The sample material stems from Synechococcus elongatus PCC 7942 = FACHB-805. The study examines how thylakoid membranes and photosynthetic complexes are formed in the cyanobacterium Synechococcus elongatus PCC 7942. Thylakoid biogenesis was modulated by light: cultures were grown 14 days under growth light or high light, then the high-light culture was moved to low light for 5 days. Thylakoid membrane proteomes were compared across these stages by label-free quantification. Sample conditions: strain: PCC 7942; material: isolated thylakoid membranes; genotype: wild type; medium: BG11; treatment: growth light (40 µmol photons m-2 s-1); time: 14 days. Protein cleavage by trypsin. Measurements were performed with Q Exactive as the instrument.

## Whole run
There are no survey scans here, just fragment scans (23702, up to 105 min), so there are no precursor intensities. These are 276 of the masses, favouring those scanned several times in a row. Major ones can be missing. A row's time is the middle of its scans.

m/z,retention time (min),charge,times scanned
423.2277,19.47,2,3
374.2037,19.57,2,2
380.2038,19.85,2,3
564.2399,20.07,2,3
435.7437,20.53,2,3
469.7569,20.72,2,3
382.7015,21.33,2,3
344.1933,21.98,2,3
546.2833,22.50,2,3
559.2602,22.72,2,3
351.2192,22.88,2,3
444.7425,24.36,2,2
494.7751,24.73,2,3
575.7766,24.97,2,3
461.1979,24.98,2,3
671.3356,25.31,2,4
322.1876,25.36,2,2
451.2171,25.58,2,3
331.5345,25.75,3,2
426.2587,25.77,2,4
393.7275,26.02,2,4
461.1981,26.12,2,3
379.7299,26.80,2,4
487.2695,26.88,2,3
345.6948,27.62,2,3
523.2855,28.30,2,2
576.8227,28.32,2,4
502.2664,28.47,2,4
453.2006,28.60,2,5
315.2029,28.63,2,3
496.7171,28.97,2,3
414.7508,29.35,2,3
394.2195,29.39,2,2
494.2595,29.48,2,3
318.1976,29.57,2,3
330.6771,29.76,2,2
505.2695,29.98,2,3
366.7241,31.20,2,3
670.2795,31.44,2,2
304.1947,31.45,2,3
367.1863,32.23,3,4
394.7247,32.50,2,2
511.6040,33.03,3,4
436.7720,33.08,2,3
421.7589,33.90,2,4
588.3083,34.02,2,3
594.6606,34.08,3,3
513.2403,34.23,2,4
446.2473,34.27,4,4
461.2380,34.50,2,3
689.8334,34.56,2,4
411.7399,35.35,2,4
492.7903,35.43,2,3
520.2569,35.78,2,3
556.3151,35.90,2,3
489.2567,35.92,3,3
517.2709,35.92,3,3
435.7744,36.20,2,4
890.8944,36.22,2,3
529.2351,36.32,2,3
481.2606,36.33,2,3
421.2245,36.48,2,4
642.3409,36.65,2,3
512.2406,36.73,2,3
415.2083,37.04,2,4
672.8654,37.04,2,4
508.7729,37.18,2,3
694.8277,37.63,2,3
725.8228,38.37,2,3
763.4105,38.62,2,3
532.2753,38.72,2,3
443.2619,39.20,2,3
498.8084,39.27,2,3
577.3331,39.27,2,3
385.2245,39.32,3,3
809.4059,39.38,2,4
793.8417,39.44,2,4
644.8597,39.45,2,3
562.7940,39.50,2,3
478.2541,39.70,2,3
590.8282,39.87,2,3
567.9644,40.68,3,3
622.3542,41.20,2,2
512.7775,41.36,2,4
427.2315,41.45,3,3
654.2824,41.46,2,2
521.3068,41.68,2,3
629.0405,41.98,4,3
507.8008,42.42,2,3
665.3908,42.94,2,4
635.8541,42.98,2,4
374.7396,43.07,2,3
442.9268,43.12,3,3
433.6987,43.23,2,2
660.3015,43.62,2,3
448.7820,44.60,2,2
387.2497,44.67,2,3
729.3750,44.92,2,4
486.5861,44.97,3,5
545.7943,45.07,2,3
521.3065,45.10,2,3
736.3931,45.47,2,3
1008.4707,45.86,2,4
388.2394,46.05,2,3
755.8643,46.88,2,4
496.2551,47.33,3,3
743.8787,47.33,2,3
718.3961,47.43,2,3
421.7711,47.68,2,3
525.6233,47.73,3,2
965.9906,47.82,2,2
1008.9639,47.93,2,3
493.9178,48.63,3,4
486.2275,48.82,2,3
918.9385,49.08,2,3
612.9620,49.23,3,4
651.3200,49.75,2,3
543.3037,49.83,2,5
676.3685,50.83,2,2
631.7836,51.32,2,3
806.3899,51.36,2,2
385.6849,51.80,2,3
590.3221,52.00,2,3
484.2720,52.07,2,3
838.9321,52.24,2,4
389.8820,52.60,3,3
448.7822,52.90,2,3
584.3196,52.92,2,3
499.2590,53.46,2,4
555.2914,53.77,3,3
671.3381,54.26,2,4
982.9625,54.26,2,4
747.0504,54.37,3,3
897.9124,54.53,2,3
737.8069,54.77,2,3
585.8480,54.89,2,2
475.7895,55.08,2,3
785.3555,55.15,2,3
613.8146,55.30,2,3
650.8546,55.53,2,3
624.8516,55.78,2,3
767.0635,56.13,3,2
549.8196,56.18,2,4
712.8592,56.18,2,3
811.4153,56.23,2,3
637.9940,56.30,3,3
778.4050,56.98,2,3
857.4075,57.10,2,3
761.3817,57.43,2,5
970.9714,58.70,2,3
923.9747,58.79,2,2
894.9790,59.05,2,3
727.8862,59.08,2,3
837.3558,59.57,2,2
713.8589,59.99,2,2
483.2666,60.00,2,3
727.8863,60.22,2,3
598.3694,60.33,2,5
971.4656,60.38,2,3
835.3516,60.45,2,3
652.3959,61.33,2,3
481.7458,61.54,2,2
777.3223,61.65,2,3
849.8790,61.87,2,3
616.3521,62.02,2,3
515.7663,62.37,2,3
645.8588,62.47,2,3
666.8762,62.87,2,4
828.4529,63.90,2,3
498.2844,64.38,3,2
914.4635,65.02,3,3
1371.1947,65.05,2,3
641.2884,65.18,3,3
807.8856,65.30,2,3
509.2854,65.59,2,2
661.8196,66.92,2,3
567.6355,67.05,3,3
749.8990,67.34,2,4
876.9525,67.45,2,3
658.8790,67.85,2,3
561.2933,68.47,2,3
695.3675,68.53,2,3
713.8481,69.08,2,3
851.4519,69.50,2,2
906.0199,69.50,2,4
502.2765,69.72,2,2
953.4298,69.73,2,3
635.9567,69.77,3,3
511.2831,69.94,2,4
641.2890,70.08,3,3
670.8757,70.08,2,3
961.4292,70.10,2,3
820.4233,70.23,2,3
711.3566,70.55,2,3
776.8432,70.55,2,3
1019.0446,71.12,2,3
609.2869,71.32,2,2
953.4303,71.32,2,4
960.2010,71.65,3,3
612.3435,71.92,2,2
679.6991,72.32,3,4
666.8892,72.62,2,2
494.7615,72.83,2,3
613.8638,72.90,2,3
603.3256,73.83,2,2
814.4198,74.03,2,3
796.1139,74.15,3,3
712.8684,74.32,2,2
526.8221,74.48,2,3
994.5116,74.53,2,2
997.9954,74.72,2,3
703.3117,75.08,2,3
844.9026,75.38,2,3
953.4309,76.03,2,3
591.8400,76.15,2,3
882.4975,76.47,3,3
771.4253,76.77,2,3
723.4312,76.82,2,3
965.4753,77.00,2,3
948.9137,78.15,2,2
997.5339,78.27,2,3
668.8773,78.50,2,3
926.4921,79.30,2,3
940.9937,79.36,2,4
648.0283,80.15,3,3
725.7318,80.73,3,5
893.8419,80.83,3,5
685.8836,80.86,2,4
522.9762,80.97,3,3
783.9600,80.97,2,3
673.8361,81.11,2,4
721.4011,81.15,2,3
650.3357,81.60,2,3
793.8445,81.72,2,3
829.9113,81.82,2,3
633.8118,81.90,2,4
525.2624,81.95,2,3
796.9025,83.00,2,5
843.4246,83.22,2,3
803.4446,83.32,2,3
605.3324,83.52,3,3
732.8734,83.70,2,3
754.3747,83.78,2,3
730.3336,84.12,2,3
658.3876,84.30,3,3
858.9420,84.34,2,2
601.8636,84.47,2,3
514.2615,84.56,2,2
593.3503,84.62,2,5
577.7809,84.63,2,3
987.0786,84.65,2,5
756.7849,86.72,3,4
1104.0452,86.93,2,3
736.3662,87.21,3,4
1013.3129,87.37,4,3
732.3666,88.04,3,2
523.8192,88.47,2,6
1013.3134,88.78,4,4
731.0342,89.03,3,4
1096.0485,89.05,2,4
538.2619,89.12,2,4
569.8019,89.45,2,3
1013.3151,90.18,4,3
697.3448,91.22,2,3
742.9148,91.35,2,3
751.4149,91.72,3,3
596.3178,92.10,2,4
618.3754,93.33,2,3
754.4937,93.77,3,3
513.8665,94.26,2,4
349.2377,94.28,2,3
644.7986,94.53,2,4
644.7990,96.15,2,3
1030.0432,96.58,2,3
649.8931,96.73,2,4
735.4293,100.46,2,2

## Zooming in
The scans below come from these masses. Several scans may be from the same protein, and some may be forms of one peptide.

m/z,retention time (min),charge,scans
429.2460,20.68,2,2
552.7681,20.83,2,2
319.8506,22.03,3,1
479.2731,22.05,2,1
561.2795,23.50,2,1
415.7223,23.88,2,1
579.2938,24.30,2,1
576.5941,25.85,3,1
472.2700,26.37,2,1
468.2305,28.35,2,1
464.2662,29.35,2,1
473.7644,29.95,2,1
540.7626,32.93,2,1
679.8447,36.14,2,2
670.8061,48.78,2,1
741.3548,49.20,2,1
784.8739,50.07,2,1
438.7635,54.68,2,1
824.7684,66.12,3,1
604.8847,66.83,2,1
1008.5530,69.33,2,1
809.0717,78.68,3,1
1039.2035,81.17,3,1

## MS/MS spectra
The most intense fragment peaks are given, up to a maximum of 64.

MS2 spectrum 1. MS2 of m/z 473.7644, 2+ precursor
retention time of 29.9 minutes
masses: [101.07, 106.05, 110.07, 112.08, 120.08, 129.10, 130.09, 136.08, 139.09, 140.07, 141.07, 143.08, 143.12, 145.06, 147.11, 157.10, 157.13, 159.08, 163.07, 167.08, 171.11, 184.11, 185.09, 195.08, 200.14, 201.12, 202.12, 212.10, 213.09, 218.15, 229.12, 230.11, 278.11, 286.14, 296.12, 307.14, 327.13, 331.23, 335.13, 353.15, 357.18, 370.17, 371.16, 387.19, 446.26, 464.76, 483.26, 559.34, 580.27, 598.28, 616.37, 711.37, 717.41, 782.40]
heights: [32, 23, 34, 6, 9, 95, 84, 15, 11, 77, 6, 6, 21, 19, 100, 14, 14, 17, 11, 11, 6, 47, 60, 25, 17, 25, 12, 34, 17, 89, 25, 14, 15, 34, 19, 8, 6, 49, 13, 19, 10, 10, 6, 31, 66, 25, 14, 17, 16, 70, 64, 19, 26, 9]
Peak identities: 147.11 (y1) | 218.15 (y2) | 331.23 (y3) | 446.26 (y4) | 559.34 (y5) | 616.37 (y6) | 717.41 (y7) | 230.11 (b2) | 129.10 (y1-H2O) | 130.09 (y1-NH3) | 200.14 (y2-H2O) | 201.12 (y2-NH3) | 212.10 (b2-H2O) | 213.09 (b2-NH3) | 370.17 (b4-H2O) | 371.16 (b4-NH3) | 483.26 (b5-H2O) | 598.28 (b6-H2O) | 711.37 (b7-H2O) | 782.40 (b8-H2O) | 101.07 (a1) | 202.12 (a2) | 464.76 (p-H2O(2+)) | 141.07 (int. TG-H2O) | 143.12 (int. GI-CO) | 159.08 (int. TG) | 171.11 (int. GI) | 229.12 (int. ID) | 286.14 (int. GID) | 387.19 (int. TGID)
ID: QTTGIDLAK (99%)
Protein: Band 7 protein (SEA0027, Q54704)

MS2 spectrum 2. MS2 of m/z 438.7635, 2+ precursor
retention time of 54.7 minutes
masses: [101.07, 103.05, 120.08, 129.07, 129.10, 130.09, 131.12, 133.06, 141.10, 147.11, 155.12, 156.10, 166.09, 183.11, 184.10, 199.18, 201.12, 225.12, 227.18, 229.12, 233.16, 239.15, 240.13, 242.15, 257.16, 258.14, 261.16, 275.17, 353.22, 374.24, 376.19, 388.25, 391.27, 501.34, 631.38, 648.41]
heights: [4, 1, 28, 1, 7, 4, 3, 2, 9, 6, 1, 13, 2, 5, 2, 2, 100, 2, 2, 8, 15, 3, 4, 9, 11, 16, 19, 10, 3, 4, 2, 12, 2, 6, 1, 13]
Peak identities: 147.11 (y1) | 275.17 (y2) | 388.25 (y3) | 501.34 (y4) | 648.41 (y5) | 229.12 (b2) | 376.19 (b3) | 129.10 (y1-H2O) | 130.09 (y1-NH3) | 257.16 (y2-H2O) | 258.14 (y2-NH3) | 631.38 (y5-NH3) | 201.12 (a2) | 199.18 (int. LL-CO) | 227.18 (int. LL) | 233.16 (int. IF-CO) | 242.15 (int. LQ) | 261.16 (int. IF) | 374.24 (int. IFL) | 101.07 (immonium Q) | 120.08 (immonium F)
ID: DIFLLQK (99%)
Protein: Band 7 protein (SEA0027, Q54704)

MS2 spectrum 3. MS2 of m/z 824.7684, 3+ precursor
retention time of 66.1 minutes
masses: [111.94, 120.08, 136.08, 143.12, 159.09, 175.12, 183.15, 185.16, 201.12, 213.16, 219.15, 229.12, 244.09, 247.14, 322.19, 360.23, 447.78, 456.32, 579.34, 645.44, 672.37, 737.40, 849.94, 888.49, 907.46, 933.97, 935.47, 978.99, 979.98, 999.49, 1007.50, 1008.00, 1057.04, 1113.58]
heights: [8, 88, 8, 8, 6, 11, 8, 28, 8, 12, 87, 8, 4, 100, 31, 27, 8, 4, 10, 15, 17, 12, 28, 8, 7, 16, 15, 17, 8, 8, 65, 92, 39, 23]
Peak identities: 322.19 (y2) | 888.49 (y7) | 579.34 (y9(2+)) | 672.37 (y11(2+)) | 849.94 (y14(2+)) | 935.47 (y16(2+)) | 978.99 (y17(2+)) | 1007.50 (y18(2+)) | 1057.04 (y19(2+)) | 1113.58 (y20(2+)) | 247.14 (b2) | 360.23 (b3) | 219.15 (a2) | 185.16 (int. VL-CO) | 201.12 (int. LD-CO) | 213.16 (int. VL) | 229.12 (int. LD) | 120.08 (immonium F) | 1008.00 (y18(2+) isotope)
ID: FVLVGSGNPEEGELRPQLLDRF (90%)
Protein: Mg-protoporphyrin IX chelatase (Synpcc7942_0583, Q31QQ4)

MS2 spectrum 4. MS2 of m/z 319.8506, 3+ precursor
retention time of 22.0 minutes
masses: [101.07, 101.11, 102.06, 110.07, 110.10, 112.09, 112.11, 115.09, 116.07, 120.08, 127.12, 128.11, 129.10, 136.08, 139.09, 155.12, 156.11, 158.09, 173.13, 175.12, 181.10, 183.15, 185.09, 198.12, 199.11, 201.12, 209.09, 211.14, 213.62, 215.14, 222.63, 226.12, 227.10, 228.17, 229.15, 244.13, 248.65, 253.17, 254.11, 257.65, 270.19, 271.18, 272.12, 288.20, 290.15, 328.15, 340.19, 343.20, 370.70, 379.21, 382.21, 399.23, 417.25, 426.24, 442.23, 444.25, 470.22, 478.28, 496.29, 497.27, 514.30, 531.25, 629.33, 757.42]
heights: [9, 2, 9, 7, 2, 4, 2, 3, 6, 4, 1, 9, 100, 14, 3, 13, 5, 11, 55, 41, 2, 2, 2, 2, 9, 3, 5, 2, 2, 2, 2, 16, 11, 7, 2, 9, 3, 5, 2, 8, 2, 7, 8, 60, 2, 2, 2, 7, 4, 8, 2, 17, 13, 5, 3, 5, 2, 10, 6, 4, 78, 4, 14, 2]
Peak identities: 175.12 (y1) | 288.20 (y2) | 417.25 (y3) | 514.30 (y4) | 257.65 (y4(2+)) | 629.33 (y5) | 757.42 (y6) | 379.21 (y6(2+)) | 201.12 (b2) | 444.25 (b4) | 222.63 (b4(2+)) | 158.09 (y1-NH3) | 270.19 (y2-H2O) | 271.18 (y2-NH3) | 399.23 (y3-H2O) | 496.29 (y4-H2O) | 497.27 (y4-NH3) | 248.65 (y4-H2O(2+)) | 370.70 (y6-NH3(2+)) | 426.24 (b4-H2O) | 213.62 (b4-H2O(2+)) | 173.13 (a2) | 199.11 (int. PE-CO) | 209.09 (int. PE-H2O) | 227.10 (int. PE) | 228.17 (int. VK) | 244.13 (int. KD) | 340.19 (int. PEL) | 343.20 (int. VKD) | 470.22 (int. KDPE) | 101.11 (immonium K) | 102.06 (immonium E) | 112.09 (immonium R-NH3)
ID: TVKDPELR (99%)
Protein: Mg-protoporphyrin IX chelatase (Synpcc7942_0583, Q31QQ4)

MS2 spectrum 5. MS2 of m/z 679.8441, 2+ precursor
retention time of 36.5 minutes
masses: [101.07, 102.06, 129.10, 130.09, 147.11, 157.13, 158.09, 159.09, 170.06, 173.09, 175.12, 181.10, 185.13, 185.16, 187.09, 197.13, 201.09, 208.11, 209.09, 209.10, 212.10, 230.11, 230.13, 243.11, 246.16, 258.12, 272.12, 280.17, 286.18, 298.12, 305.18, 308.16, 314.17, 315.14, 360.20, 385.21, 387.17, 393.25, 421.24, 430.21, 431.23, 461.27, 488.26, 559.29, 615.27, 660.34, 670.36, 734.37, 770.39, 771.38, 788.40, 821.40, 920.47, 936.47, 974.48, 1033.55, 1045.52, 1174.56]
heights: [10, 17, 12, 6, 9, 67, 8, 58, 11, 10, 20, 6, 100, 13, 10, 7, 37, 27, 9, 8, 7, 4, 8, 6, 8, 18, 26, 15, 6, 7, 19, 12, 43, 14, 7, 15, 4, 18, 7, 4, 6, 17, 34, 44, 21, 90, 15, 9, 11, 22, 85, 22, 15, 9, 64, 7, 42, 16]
Peak identities: 175.12 (y1) | 246.16 (y2) | 360.20 (y3) | 431.23 (y4) | 488.26 (y5) | 559.29 (y6) | 660.34 (y7) | 788.40 (y8) | 974.48 (y9) | 1045.52 (y10) | 1174.56 (y11) | 185.13 (b2) | 314.17 (b3) | 385.21 (b4) | 158.09 (y1-NH3) | 770.39 (y8-H2O) | 771.38 (y8-NH3) | 157.13 (a2) | 286.18 (a3) | 173.09 (int. TA) | 201.09 (int. AE) | 212.10 (int. QT-H2O) | 230.11 (int. QT) | 230.13 (int. AW-CO) | 243.11 (int. GAN) | 258.12 (int. AW) | 272.12 (int. AEA) | 315.14 (int. WQ) | 387.17 (int. EAW) | 101.07 (immonium Q) | 102.06 (immonium E) | 159.09 (immonium W)
ID: LAEAWQTAGANAR (99%)
Protein: Band 7 protein (SEA0027, Q54704)

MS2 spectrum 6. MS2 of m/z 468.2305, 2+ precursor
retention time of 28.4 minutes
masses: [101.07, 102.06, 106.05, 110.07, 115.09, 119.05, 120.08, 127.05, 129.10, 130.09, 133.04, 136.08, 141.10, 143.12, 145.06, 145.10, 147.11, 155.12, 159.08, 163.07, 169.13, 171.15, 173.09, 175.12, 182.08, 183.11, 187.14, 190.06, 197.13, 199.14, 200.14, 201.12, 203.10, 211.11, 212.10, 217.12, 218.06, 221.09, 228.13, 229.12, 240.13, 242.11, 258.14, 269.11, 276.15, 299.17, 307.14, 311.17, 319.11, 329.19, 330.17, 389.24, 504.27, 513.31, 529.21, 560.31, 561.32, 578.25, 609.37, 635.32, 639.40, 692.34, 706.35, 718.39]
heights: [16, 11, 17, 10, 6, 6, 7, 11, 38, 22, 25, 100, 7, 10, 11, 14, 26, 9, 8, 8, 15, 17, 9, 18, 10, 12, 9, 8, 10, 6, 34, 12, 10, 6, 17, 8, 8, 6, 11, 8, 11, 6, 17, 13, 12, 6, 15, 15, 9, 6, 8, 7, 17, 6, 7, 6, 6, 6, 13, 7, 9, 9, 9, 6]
Peak identities: 147.11 (y1) | 276.15 (y2) | 389.24 (y3) | 504.27 (y4) | 718.39 (y6) | 218.06 (b2) | 319.11 (b3) | 129.10 (y1-H2O) | 130.09 (y1-NH3) | 258.14 (y2-H2O) | 529.21 (b5-H2O) | 133.04 (a1) | 190.06 (a2) | 102.06 (immonium E)
ID: C(cam)GTIDIEK (99%)
Protein: Mg-protoporphyrin IX chelatase (Synpcc7942_0583, Q31QQ4)

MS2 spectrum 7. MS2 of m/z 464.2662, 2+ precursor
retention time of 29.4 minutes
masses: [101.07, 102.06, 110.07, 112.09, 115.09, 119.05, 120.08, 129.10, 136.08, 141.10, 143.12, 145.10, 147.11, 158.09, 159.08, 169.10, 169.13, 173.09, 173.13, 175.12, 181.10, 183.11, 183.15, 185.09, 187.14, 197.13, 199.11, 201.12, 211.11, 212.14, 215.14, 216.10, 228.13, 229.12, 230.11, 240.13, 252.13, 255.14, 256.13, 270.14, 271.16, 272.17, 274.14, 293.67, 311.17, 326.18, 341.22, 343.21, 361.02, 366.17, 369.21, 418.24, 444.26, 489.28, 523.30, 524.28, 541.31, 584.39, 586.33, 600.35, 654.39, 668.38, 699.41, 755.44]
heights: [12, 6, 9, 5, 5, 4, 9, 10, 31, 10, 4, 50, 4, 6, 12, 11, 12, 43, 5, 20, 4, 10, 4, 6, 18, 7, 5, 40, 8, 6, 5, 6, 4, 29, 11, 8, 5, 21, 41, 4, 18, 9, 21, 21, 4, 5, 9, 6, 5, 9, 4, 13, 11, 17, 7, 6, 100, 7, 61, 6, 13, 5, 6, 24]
Peak identities: 175.12 (y1) | 272.17 (y2) | 343.21 (y3) | 444.26 (y4) | 541.31 (y5) | 271.16 (y5(2+)) | 654.39 (y6) | 755.44 (y7) | 173.09 (b2) | 274.14 (b3) | 158.09 (y1-NH3) | 255.14 (y2-NH3) | 326.18 (y3-NH3) | 523.30 (y5-H2O) | 524.28 (y5-NH3) | 256.13 (b3-H2O) | 369.21 (b4-H2O) | 145.10 (a2) | 141.10 (int. AP-CO) | 169.10 (int. AP) | 181.10 (int. PT-H2O) | 187.14 (int. TL-CO) | 197.13 (int. TL-H2O) | 199.11 (int. PT) | 215.14 (int. TL) | 252.13 (int. PTA-H2O) | 270.14 (int. PTA) | 112.09 (immonium R-NH3)
ID: TATLPTAPR (99%)
Protein: Mg-protoporphyrin IX chelatase (Synpcc7942_0583, Q31QQ4)

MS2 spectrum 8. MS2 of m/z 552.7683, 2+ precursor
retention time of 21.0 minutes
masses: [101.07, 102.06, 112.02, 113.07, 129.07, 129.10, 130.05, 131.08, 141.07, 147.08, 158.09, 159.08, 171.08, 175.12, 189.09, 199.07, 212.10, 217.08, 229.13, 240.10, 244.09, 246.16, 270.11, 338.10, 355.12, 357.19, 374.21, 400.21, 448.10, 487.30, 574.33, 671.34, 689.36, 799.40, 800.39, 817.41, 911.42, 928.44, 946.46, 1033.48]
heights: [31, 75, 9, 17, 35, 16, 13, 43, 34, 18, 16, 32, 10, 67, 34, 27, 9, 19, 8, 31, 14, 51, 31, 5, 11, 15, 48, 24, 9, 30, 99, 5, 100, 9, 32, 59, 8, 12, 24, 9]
Peak identities: 175.12 (y1) | 246.16 (y2) | 374.21 (y3) | 487.30 (y4) | 574.33 (y5) | 689.36 (y6) | 817.41 (y7) | 946.46 (y8) | 1033.48 (y9) | 159.08 (b2) | 158.09 (y1-NH3) | 229.13 (y2-NH3) | 357.19 (y3-NH3) | 671.34 (y6-H2O) | 799.40 (y7-H2O) | 800.39 (y7-NH3) | 400.21 (y7-H2O(2+)) | 928.44 (y8-H2O) | 141.07 (b2-H2O) | 270.11 (b3-H2O) | 131.08 (a2) | 189.09 (int. SE-CO) | 199.07 (int. SE-H2O) | 217.08 (int. SE) | 244.09 (int. QD) | 101.07 (immonium Q) | 102.06 (immonium E)
ID: ASEQDSLQAR (99%)
Protein: Mg-protoporphyrin IX chelatase (Synpcc7942_0583, Q31QQ4)

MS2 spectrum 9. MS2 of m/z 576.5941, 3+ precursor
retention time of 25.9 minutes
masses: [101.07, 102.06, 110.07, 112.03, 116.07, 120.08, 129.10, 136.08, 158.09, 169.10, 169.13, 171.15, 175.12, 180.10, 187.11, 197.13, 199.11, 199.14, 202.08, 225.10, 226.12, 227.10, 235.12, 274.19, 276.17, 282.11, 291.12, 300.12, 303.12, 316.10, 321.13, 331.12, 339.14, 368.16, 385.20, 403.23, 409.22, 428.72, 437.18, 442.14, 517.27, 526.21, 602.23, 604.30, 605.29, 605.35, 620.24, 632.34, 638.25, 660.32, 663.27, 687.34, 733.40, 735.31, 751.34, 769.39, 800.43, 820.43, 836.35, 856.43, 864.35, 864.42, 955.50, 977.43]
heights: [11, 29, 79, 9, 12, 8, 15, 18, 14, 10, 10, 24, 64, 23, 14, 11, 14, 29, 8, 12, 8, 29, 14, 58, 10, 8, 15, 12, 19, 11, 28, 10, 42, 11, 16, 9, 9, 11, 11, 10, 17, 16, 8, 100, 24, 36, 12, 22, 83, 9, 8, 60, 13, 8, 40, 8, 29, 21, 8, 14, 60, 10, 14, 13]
Peak identities: 175.12 (y1) | 274.19 (y2) | 403.23 (y3) | 517.27 (y4) | 604.30 (y5) | 751.34 (y6) | 864.42 (y7) | 202.08 (b2) | 339.14 (b3) | 638.25 (b6) | 735.31 (b7) | 368.16 (b7(2+)) | 864.35 (b8) | 977.43 (b9) | 663.27 (b12(2+)) | 158.09 (y1-NH3) | 687.34 (y6-CH4SO) | 800.43 (y7-CH4SO) | 321.13 (b3-H2O) | 620.24 (b6-H2O) | 836.35 (a8) | 199.11 (int. PE-CO) | 225.10 (int. SH) | 227.10 (int. PE) | 235.12 (int. HP) | 282.11 (int. PSD-H2O) | 300.12 (int. PSD) | 331.12 (int. SNE) | 437.18 (int. HPSD) | 526.21 (int. PSDPE) | 102.06 (immonium E) | 110.07 (immonium H)
ID: NSHPSDPELM(ox)SNEVR (99%)
Protein: Mg-protoporphyrin IX chelatase (Synpcc7942_0583, Q31QQ4)

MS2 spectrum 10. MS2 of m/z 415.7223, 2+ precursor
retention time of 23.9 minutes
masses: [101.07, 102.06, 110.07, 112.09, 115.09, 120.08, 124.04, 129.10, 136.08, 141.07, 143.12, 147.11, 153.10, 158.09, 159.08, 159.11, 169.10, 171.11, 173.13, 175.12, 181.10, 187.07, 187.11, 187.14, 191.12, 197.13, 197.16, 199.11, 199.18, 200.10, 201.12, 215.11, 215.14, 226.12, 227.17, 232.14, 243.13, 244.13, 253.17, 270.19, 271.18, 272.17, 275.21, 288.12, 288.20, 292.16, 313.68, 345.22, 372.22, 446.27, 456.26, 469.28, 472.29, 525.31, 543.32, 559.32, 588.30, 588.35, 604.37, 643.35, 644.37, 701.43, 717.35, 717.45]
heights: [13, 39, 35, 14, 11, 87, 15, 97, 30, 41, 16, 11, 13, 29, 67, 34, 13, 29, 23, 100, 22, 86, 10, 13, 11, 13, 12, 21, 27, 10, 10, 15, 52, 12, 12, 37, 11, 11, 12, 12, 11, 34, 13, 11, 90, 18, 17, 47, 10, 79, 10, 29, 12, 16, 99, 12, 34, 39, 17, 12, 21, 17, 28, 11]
Peak identities: 175.12 (y1) | 232.14 (y2) | 345.22 (y3) | 446.27 (y4) | 543.32 (y5) | 272.17 (y5(2+)) | 644.37 (y6) | 187.07 (b2) | 288.12 (b3) | 158.09 (y1-NH3) | 215.11 (y2-NH3) | 525.31 (y5-H2O) | 313.68 (y6-H2O(2+)) | 159.08 (a2) | 102.06 (immonium E) | 112.09 (immonium R-NH3)
ID: GETPTIGR (99%)
Protein: Mg-protoporphyrin IX chelatase (Synpcc7942_0583, Q31QQ4)

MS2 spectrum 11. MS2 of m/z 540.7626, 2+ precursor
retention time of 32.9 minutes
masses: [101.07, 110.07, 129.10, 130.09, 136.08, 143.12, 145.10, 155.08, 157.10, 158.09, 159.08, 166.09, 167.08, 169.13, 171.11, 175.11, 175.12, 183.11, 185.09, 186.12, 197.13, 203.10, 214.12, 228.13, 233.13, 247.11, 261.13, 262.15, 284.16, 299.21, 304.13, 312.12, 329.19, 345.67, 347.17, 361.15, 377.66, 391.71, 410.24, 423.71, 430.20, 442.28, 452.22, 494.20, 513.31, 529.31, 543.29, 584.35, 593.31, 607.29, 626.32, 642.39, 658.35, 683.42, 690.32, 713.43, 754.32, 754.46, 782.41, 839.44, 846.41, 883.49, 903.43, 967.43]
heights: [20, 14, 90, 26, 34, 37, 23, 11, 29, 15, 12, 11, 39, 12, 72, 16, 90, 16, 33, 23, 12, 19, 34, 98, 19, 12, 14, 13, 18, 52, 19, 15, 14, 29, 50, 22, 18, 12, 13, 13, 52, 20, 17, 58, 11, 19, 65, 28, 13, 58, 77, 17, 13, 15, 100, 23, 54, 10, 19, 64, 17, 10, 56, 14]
Peak identities: 175.12 (y1) | 347.17 (y3) | 494.20 (y4) | 607.29 (y5) | 754.32 (y6) | 377.66 (y6(2+)) | 967.43 (y9) | 171.11 (b2) | 228.13 (b3) | 158.09 (y1-NH3) | 430.20 (y4-CH4SO) | 543.29 (y5-CH4SO) | 690.32 (y6-CH4SO) | 345.67 (y6-CH4SO(2+)) | 846.41 (y8-CH4SO) | 903.43 (y9-CH4SO) | 410.24 (b5-CH4SO) | 143.12 (a2) | 214.12 (int. GGV) | 304.13 (int. GVM(ox)) | 361.15 (int. GGVM(ox))
ID: LGGVM(ox)IM(ox)GDR (99%)
Protein: Mg-protoporphyrin IX chelatase (Synpcc7942_0583, Q31QQ4)

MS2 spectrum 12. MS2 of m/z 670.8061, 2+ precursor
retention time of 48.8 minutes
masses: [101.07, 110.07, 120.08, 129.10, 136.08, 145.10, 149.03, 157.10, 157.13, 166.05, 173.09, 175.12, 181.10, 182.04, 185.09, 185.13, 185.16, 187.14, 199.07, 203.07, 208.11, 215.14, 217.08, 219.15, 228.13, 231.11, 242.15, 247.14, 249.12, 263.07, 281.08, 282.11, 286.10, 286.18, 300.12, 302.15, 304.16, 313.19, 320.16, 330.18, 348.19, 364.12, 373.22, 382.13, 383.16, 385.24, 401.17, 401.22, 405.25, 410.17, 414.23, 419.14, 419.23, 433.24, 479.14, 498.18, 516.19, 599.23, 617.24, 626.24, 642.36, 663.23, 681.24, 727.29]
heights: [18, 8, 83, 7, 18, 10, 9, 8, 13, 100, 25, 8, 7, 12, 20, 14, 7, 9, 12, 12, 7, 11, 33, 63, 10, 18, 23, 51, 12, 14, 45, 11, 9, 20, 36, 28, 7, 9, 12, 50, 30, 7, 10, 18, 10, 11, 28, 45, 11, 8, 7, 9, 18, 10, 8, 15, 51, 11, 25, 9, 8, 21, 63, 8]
Peak identities: none made
ID: none found

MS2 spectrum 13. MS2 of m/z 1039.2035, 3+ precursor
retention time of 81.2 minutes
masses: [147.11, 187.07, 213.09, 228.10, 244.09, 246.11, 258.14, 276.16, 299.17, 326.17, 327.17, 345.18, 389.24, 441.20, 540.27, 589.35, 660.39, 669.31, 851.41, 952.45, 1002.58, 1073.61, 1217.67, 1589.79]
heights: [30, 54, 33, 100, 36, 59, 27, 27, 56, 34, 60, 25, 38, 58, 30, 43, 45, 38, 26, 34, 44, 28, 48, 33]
Peak identities: 147.11 (y1) | 276.16 (y2) | 389.24 (y3) | 589.35 (y5) | 660.39 (y6) | 1002.58 (y9) | 1073.61 (y10) | 1217.67 (y12) | 1589.79 (y16) | 246.11 (b3) | 345.18 (b4) | 258.14 (y2-H2O) | 228.10 (b3-H2O) | 327.17 (b4-H2O) | 187.07 (int. GE) | 213.09 (int. PD) | 244.09 (int. GEG) | 326.17 (int. PDI) | 441.20 (int. PDID) | 540.27 (int. PDIDV) | 669.31 (int. PDIDVE)
ID: SGTVPDIDVESITVIGEGEGSATQIASLLEK (90%)
Protein: Band 7 protein (SEA0027, Q54704)

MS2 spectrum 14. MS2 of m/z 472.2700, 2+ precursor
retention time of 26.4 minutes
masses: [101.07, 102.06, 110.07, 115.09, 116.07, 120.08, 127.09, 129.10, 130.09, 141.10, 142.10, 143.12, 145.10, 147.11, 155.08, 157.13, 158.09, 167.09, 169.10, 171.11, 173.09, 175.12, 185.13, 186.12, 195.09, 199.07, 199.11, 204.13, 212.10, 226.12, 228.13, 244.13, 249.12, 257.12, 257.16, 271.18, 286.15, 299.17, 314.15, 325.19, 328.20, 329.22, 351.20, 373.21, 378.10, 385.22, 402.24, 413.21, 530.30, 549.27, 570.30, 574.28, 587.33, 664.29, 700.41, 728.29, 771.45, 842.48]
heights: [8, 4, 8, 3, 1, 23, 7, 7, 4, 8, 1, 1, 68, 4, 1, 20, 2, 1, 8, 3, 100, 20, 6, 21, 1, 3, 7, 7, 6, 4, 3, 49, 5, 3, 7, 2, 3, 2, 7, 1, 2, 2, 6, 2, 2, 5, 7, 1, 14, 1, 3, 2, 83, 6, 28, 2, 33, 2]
Peak identities: none made
ID: unknown

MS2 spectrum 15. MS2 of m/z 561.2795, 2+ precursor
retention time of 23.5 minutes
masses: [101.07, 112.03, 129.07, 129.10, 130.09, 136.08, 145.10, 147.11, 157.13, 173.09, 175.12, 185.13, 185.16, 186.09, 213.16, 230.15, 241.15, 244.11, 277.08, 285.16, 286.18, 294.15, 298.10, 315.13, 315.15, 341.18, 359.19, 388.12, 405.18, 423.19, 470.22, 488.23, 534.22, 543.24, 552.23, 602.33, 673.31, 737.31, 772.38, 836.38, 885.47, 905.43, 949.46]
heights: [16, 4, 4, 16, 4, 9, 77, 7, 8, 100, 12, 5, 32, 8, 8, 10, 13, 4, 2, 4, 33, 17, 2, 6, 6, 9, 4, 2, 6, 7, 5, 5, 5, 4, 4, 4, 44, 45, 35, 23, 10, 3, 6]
Peak identities: 147.11 (y1) | 294.15 (y2) | 423.19 (y3) | 552.23 (y4) | 737.31 (y6) | 836.38 (y7) | 949.46 (y8) | 173.09 (b2) | 286.18 (b3) | 129.10 (y1-H2O) | 130.09 (y1-NH3) | 230.15 (y2-CH4SO) | 359.19 (y3-CH4SO) | 405.18 (y3-H2O) | 488.23 (y4-CH4SO) | 534.22 (y4-H2O) | 673.31 (y6-CH4SO) | 772.38 (y7-CH4SO) | 885.47 (y8-CH4SO) | 145.10 (a2) | 157.13 (int. AI-CO) | 185.13 (int. AI) | 185.16 (int. IV-CO) | 186.09 (int. GQ) | 213.16 (int. IV) | 277.08 (int. EM(ox)) | 285.16 (int. VGQ) | 315.13 (int. GQE) | 101.07 (immonium Q)
ID: TAIVGQEEM(ox)K (99%)
Protein: Mg-protoporphyrin IX chelatase (Synpcc7942_0583, Q31QQ4)

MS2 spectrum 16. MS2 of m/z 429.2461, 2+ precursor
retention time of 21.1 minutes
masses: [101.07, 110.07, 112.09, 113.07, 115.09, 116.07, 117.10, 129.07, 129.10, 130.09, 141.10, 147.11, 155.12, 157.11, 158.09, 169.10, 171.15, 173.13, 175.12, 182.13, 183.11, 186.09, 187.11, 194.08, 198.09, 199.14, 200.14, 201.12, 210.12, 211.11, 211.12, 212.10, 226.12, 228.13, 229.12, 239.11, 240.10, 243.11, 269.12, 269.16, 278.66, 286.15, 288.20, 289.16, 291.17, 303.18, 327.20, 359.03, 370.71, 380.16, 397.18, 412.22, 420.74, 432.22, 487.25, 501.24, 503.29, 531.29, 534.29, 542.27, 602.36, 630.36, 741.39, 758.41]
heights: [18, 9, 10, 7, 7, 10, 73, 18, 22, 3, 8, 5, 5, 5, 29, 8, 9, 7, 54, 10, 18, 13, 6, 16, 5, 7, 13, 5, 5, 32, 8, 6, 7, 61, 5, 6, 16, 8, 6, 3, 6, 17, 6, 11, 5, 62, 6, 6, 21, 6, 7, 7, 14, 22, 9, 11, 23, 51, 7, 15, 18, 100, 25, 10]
Peak identities: 175.12 (y1) | 303.18 (y2) | 432.22 (y3) | 531.29 (y4) | 630.36 (y5) | 758.41 (y6) | 228.13 (b2) | 327.20 (b3) | 157.11 (y1-H2O) | 158.09 (y1-NH3) | 286.15 (y2-NH3) | 741.39 (y6-NH3) | 370.71 (y6-H2O(2+)) | 210.12 (b2-H2O) | 211.11 (b2-NH3) | 200.14 (a2) | 171.15 (int. VV-CO) | 199.14 (int. VV) | 201.12 (int. VE-CO) | 229.12 (int. VE) | 101.07 (immonium Q) | 112.09 (immonium R-NH3)
ID: VQVVEQR (99%)
Protein: Mg-protoporphyrin IX chelatase (Synpcc7942_0583, Q31QQ4)

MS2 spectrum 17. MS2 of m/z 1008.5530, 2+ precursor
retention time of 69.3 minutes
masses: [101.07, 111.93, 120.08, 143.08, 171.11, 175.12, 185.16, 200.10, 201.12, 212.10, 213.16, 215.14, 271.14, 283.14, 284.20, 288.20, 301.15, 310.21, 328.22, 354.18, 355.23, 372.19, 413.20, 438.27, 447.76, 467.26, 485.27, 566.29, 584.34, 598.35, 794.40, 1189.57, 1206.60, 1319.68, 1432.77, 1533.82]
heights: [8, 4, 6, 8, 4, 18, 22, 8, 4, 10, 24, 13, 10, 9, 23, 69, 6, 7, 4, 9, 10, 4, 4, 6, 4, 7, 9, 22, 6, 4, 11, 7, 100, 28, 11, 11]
Peak identities: 175.12 (y1) | 288.20 (y2) | 566.29 (y4) | 794.40 (y6) | 1206.60 (y10) | 1319.68 (y11) | 1432.77 (y12) | 1533.82 (y13) | 213.16 (b2) | 284.20 (b3) | 355.23 (b4) | 584.34 (b6) | 1189.57 (y10-NH3) | 185.16 (a2) | 143.08 (int. AA) | 171.11 (int. VA) | 200.10 (int. AQ) | 215.14 (int. TL) | 271.14 (int. AAQ) | 283.14 (int. AQT-H2O) | 301.15 (int. AQT) | 310.21 (int. TLL-H2O) | 328.22 (int. TLL) | 372.19 (int. AAQT) | 413.20 (int. PSVE) | 101.07 (immonium Q)
ID: IVAAQTLLPSVELDYDLR (99%)
Protein: Mg-protoporphyrin IX chelatase (Synpcc7942_0583, Q31QQ4)

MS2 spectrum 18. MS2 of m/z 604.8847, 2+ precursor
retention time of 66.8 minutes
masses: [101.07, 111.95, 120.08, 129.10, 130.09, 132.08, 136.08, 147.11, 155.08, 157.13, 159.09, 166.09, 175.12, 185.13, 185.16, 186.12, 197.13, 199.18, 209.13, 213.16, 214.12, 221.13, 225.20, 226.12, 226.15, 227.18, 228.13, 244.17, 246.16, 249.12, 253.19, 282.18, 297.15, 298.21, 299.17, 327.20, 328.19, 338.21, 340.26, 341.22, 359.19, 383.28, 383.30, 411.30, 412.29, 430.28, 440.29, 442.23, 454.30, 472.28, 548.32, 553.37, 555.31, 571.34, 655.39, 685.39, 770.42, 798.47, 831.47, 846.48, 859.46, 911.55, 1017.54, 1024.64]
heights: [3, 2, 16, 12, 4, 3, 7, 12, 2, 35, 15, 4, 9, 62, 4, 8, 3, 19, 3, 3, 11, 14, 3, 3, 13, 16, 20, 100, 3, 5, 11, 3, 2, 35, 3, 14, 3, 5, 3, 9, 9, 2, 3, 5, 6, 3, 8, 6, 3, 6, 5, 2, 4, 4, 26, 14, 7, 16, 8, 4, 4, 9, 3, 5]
Peak identities: 147.11 (y1) | 244.17 (y2) | 359.19 (y3) | 472.28 (y4) | 571.34 (y5) | 685.39 (y6) | 798.47 (y7) | 911.55 (y8) | 1024.64 (y9) | 185.13 (b2) | 298.21 (b3) | 411.30 (b4) | 129.10 (y1-H2O) | 130.09 (y1-NH3) | 226.15 (y2-H2O) | 157.13 (a2) | 383.30 (a4) | 185.16 (int. VI-CO) | 186.12 (int. NV-CO) | 199.18 (int. LL-CO) | 213.16 (int. VI) | 214.12 (int. NV) | 227.18 (int. LL) | 228.13 (int. LN) | 327.20 (int. LNV) | 328.19 (int. VID) | 340.26 (int. LLL) | 341.22 (int. LLN) | 440.29 (int. LLNV) | 442.23 (int. NVID) | 454.30 (int. LLLN)
ID: LALLLNVIDPK (99%)
Protein: Mg-protoporphyrin IX chelatase (Synpcc7942_0583, Q31QQ4)

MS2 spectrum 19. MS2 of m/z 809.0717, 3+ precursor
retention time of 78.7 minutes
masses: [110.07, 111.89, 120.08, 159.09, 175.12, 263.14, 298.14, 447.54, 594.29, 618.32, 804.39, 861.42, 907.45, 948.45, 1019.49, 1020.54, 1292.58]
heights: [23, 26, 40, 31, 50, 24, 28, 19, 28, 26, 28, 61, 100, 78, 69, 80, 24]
Peak identities: 175.12 (y1) | 618.32 (y5) | 804.39 (y6) | 861.42 (y7) | 948.45 (y8) | 1019.49 (y9) | 1292.58 (y12) | 594.29 (b5) | 907.45 (b8) | 1020.54 (b9) | 110.07 (immonium H) | 159.09 (immonium W)
ID: LDDHLVDVLLDSAASGWNTVER (90%)
Protein: Mg-protoporphyrin IX chelatase (Synpcc7942_0583, Q31QQ4)

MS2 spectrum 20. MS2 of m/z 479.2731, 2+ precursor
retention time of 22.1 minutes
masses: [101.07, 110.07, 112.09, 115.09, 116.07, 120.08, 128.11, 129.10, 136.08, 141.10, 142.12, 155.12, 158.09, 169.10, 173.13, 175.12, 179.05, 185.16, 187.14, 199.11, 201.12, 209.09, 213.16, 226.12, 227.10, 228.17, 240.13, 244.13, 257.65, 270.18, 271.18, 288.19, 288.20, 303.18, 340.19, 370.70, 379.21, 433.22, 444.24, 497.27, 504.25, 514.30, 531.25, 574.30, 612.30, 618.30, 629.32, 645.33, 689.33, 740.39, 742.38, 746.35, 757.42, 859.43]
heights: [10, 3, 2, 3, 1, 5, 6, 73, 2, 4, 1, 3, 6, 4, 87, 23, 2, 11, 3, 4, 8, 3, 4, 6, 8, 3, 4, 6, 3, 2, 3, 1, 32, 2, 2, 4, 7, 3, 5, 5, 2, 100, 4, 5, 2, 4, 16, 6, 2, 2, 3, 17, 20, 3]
Same neutral mass as scan 4, at another charge and at about the same time. Shared peaks include scan 4's b4, y1, y2, y4, y4(2+), y5, y6 and y6(2+).
Peak identities: 175.12 (y1) | 288.20 (y2) | 514.30 (y4) | 257.65 (y4(2+)) | 629.32 (y5) | 757.42 (y6) | 379.21 (y6(2+)) | 201.12 (b2) | 444.24 (b4) | 158.09 (y1-NH3) | 271.18 (y2-NH3) | 497.27 (y4-NH3) | 612.30 (y5-NH3) | 740.39 (y6-NH3) | 370.70 (y6-NH3(2+)) | 173.13 (a2) | 199.11 (int. PE-CO) | 209.09 (int. PE-H2O) | 227.10 (int. PE) | 228.17 (int. VK) | 244.13 (int. KD) | 340.19 (int. PEL) | 112.09 (immonium R-NH3)
ID: TVKDPELR (99%)
Protein: Mg-protoporphyrin IX chelatase (Synpcc7942_0583, Q31QQ4)

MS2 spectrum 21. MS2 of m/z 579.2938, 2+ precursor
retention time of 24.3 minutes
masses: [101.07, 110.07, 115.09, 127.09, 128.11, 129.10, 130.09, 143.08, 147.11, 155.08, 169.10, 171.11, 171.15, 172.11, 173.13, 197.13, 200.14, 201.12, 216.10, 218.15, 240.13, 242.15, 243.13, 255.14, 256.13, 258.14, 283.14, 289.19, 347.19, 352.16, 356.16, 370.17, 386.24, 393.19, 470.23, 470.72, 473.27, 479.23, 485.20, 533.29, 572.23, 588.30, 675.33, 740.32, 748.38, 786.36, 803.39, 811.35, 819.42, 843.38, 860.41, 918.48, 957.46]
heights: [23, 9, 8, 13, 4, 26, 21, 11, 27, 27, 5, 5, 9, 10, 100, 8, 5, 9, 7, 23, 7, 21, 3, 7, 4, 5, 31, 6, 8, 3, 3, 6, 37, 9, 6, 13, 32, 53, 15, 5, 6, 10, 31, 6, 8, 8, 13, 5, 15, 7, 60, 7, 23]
Peak identities: 147.11 (y1) | 218.15 (y2) | 289.19 (y3) | 386.24 (y4) | 473.27 (y5) | 588.30 (y6) | 675.33 (y7) | 803.39 (y8) | 860.41 (y9) | 957.46 (y10) | 479.23 (y10(2+)) | 201.12 (b2) | 129.10 (y1-H2O) | 130.09 (y1-NH3) | 200.14 (y2-H2O) | 786.36 (y8-NH3) | 393.19 (y8-H2O(2+)) | 843.38 (y9-NH3) | 470.23 (y10-H2O(2+)) | 470.72 (y10-NH3(2+)) | 173.13 (a2) | 115.09 (int. AA-CO) | 127.09 (int. PG-CO) | 143.08 (int. AA) | 155.08 (int. PG) | 169.10 (int. PA) | 216.10 (int. QS) | 240.13 (int. PAA) | 256.13 (int. SPA) | 283.14 (int. PGQ) | 370.17 (int. PGQS) | 485.20 (int. PGQSD) | 572.23 (int. PGQSDS) | 101.07 (immonium Q)
ID: SLPGQSDSPAAK (99%)
Protein: Band 7 protein (SEA0027, Q54704)

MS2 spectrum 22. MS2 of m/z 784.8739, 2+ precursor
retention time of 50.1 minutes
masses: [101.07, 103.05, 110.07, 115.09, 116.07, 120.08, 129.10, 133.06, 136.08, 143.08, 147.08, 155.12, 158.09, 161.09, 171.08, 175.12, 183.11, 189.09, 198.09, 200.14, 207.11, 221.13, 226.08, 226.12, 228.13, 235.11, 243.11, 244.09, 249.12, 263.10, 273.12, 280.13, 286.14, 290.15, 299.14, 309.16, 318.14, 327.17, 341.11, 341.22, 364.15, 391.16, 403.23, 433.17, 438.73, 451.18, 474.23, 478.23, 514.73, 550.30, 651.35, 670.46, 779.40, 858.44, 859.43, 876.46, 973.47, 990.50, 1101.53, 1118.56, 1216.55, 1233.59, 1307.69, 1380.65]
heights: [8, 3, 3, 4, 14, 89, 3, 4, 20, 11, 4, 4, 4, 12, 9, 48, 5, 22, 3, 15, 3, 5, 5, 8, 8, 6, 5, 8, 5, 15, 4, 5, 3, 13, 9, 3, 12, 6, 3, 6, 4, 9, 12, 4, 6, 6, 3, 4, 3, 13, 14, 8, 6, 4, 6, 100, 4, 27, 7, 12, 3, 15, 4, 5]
Peak identities: 175.12 (y1) | 290.15 (y2) | 403.23 (y3) | 550.30 (y4) | 651.35 (y5) | 779.40 (y6) | 876.46 (y7) | 438.73 (y7(2+)) | 990.50 (y8) | 1118.56 (y9) | 1233.59 (y10) | 1380.65 (y11) | 189.09 (b2) | 451.18 (b4) | 158.09 (y1-NH3) | 273.12 (y2-NH3) | 858.44 (y7-H2O) | 859.43 (y7-NH3) | 973.47 (y8-NH3) | 1101.53 (y9-NH3) | 171.08 (b2-H2O) | 318.14 (b3-H2O) | 433.17 (b4-H2O) | 161.09 (a2) | 221.13 (int. TF-CO) | 226.12 (int. PQ) | 235.11 (int. FD-CO) | 243.11 (int. QN) | 244.09 (int. DQ) | 249.12 (int. TF) | 263.10 (int. FD) | 309.16 (int. PQT-H2O) | 327.17 (int. PQT) | 364.15 (int. TFD) | 391.16 (int. FDQ) | 474.23 (int. PQTF) | 101.07 (immonium Q) | 120.08 (immonium F)
ID: STFDQNPQTFLDR (99%)
Protein: Mg-protoporphyrin IX chelatase (Synpcc7942_0583, Q31QQ4)

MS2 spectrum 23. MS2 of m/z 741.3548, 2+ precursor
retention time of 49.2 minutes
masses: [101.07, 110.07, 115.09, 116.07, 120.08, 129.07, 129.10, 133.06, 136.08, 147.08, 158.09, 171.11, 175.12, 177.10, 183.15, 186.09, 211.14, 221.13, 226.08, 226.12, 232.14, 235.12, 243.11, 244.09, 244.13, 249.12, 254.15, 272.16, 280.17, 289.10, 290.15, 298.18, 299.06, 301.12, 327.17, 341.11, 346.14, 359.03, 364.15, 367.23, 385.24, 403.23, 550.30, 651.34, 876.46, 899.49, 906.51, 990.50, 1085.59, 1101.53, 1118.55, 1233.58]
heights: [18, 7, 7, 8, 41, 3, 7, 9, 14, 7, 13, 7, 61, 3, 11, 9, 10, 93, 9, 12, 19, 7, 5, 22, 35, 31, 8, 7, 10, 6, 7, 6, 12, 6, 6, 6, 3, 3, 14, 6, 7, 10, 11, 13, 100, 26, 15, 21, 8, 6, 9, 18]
Compared with scan 22, the neutral mass is about 87.04 Da lighter. The peaks in common include scan 22's y2, y3, y4, y5, y7, y8, y9 and y10. Shifted by that mass: scan 22's b4 to 364.15 (b3 here).
Peak identities: 175.12 (y1) | 290.15 (y2) | 403.23 (y3) | 550.30 (y4) | 651.34 (y5) | 876.46 (y7) | 990.50 (y8) | 1118.55 (y9) | 1233.58 (y10) | 249.12 (b2) | 364.15 (b3) | 158.09 (y1-NH3) | 1101.53 (y9-NH3) | 346.14 (b3-H2O) | 221.13 (a2) | 226.12 (int. PQ) | 243.11 (int. QN) | 244.09 (int. DQ) | 327.17 (int. PQT) | 101.07 (immonium Q) | 120.08 (immonium F)
ID: TFDQNPQTFLDR (99%)
Protein: Mg-protoporphyrin IX chelatase (Synpcc7942_0583, Q31QQ4)

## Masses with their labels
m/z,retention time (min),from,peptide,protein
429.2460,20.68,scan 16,VQVVEQR,Mg-protoporphyrin IX chelatase (Q31QQ4)
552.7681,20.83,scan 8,ASEQDSLQAR,Mg-protoporphyrin IX chelatase (Q31QQ4)
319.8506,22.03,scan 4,TVKDPELR,Mg-protoporphyrin IX chelatase (Q31QQ4)
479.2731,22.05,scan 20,TVKDPELR,Mg-protoporphyrin IX chelatase (Q31QQ4)
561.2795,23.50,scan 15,TAIVGQEEM(ox)K,Mg-protoporphyrin IX chelatase (Q31QQ4)
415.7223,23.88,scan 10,GETPTIGR,Mg-protoporphyrin IX chelatase (Q31QQ4)
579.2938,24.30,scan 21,SLPGQSDSPAAK,Band 7 protein (Q54704)
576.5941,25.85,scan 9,NSHPSDPELM(ox)SNEVR,Mg-protoporphyrin IX chelatase (Q31QQ4)
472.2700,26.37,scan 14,unknown,-
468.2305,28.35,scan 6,C(cam)GTIDIEK,Mg-protoporphyrin IX chelatase (Q31QQ4)
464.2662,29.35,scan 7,TATLPTAPR,Mg-protoporphyrin IX chelatase (Q31QQ4)
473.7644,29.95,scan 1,QTTGIDLAK,Band 7 protein (Q54704)
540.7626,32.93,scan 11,LGGVM(ox)IM(ox)GDR,Mg-protoporphyrin IX chelatase (Q31QQ4)
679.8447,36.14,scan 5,LAEAWQTAGANAR,Band 7 protein (Q54704)
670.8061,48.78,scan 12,unknown,-
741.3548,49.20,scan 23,TFDQNPQTFLDR,Mg-protoporphyrin IX chelatase (Q31QQ4)
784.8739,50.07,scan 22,STFDQNPQTFLDR,Mg-protoporphyrin IX chelatase (Q31QQ4)
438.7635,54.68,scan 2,DIFLLQK,Band 7 protein (Q54704)
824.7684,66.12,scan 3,FVLVGSGNPEEGELRPQLLDRF,Mg-protoporphyrin IX chelatase (Q31QQ4)
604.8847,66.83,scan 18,LALLLNVIDPK,Mg-protoporphyrin IX chelatase (Q31QQ4)
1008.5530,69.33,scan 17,IVAAQTLLPSVELDYDLR,Mg-protoporphyrin IX chelatase (Q31QQ4)
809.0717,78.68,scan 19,LDDHLVDVLLDSAASGWNTVER,Mg-protoporphyrin IX chelatase (Q31QQ4)
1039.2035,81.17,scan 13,SGTVPDIDVESITVIGEGEGSATQIASLLEK,Band 7 protein (Q54704)

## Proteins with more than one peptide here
- Scans 1, 2, 5, 13 and 21: 5 peptides of Band 7 protein (SEA0027, Q54704). These scans cover residues 332-351, 360-390 and 393-413 of its 414 residues.
- Scans 3, 4, 6, 7, 8, 9, 10, 11, 15, 16, 17, 18, 19, 20, 22 and 23: 15 peptides of Mg-protoporphyrin IX chelatase (Synpcc7942_0583, Q31QQ4). These scans cover residues 2-10, 17-47, 74-88, 94-101, 119-126, 156-177, 188-209, 217-244 and 246-273 of its 364 residues.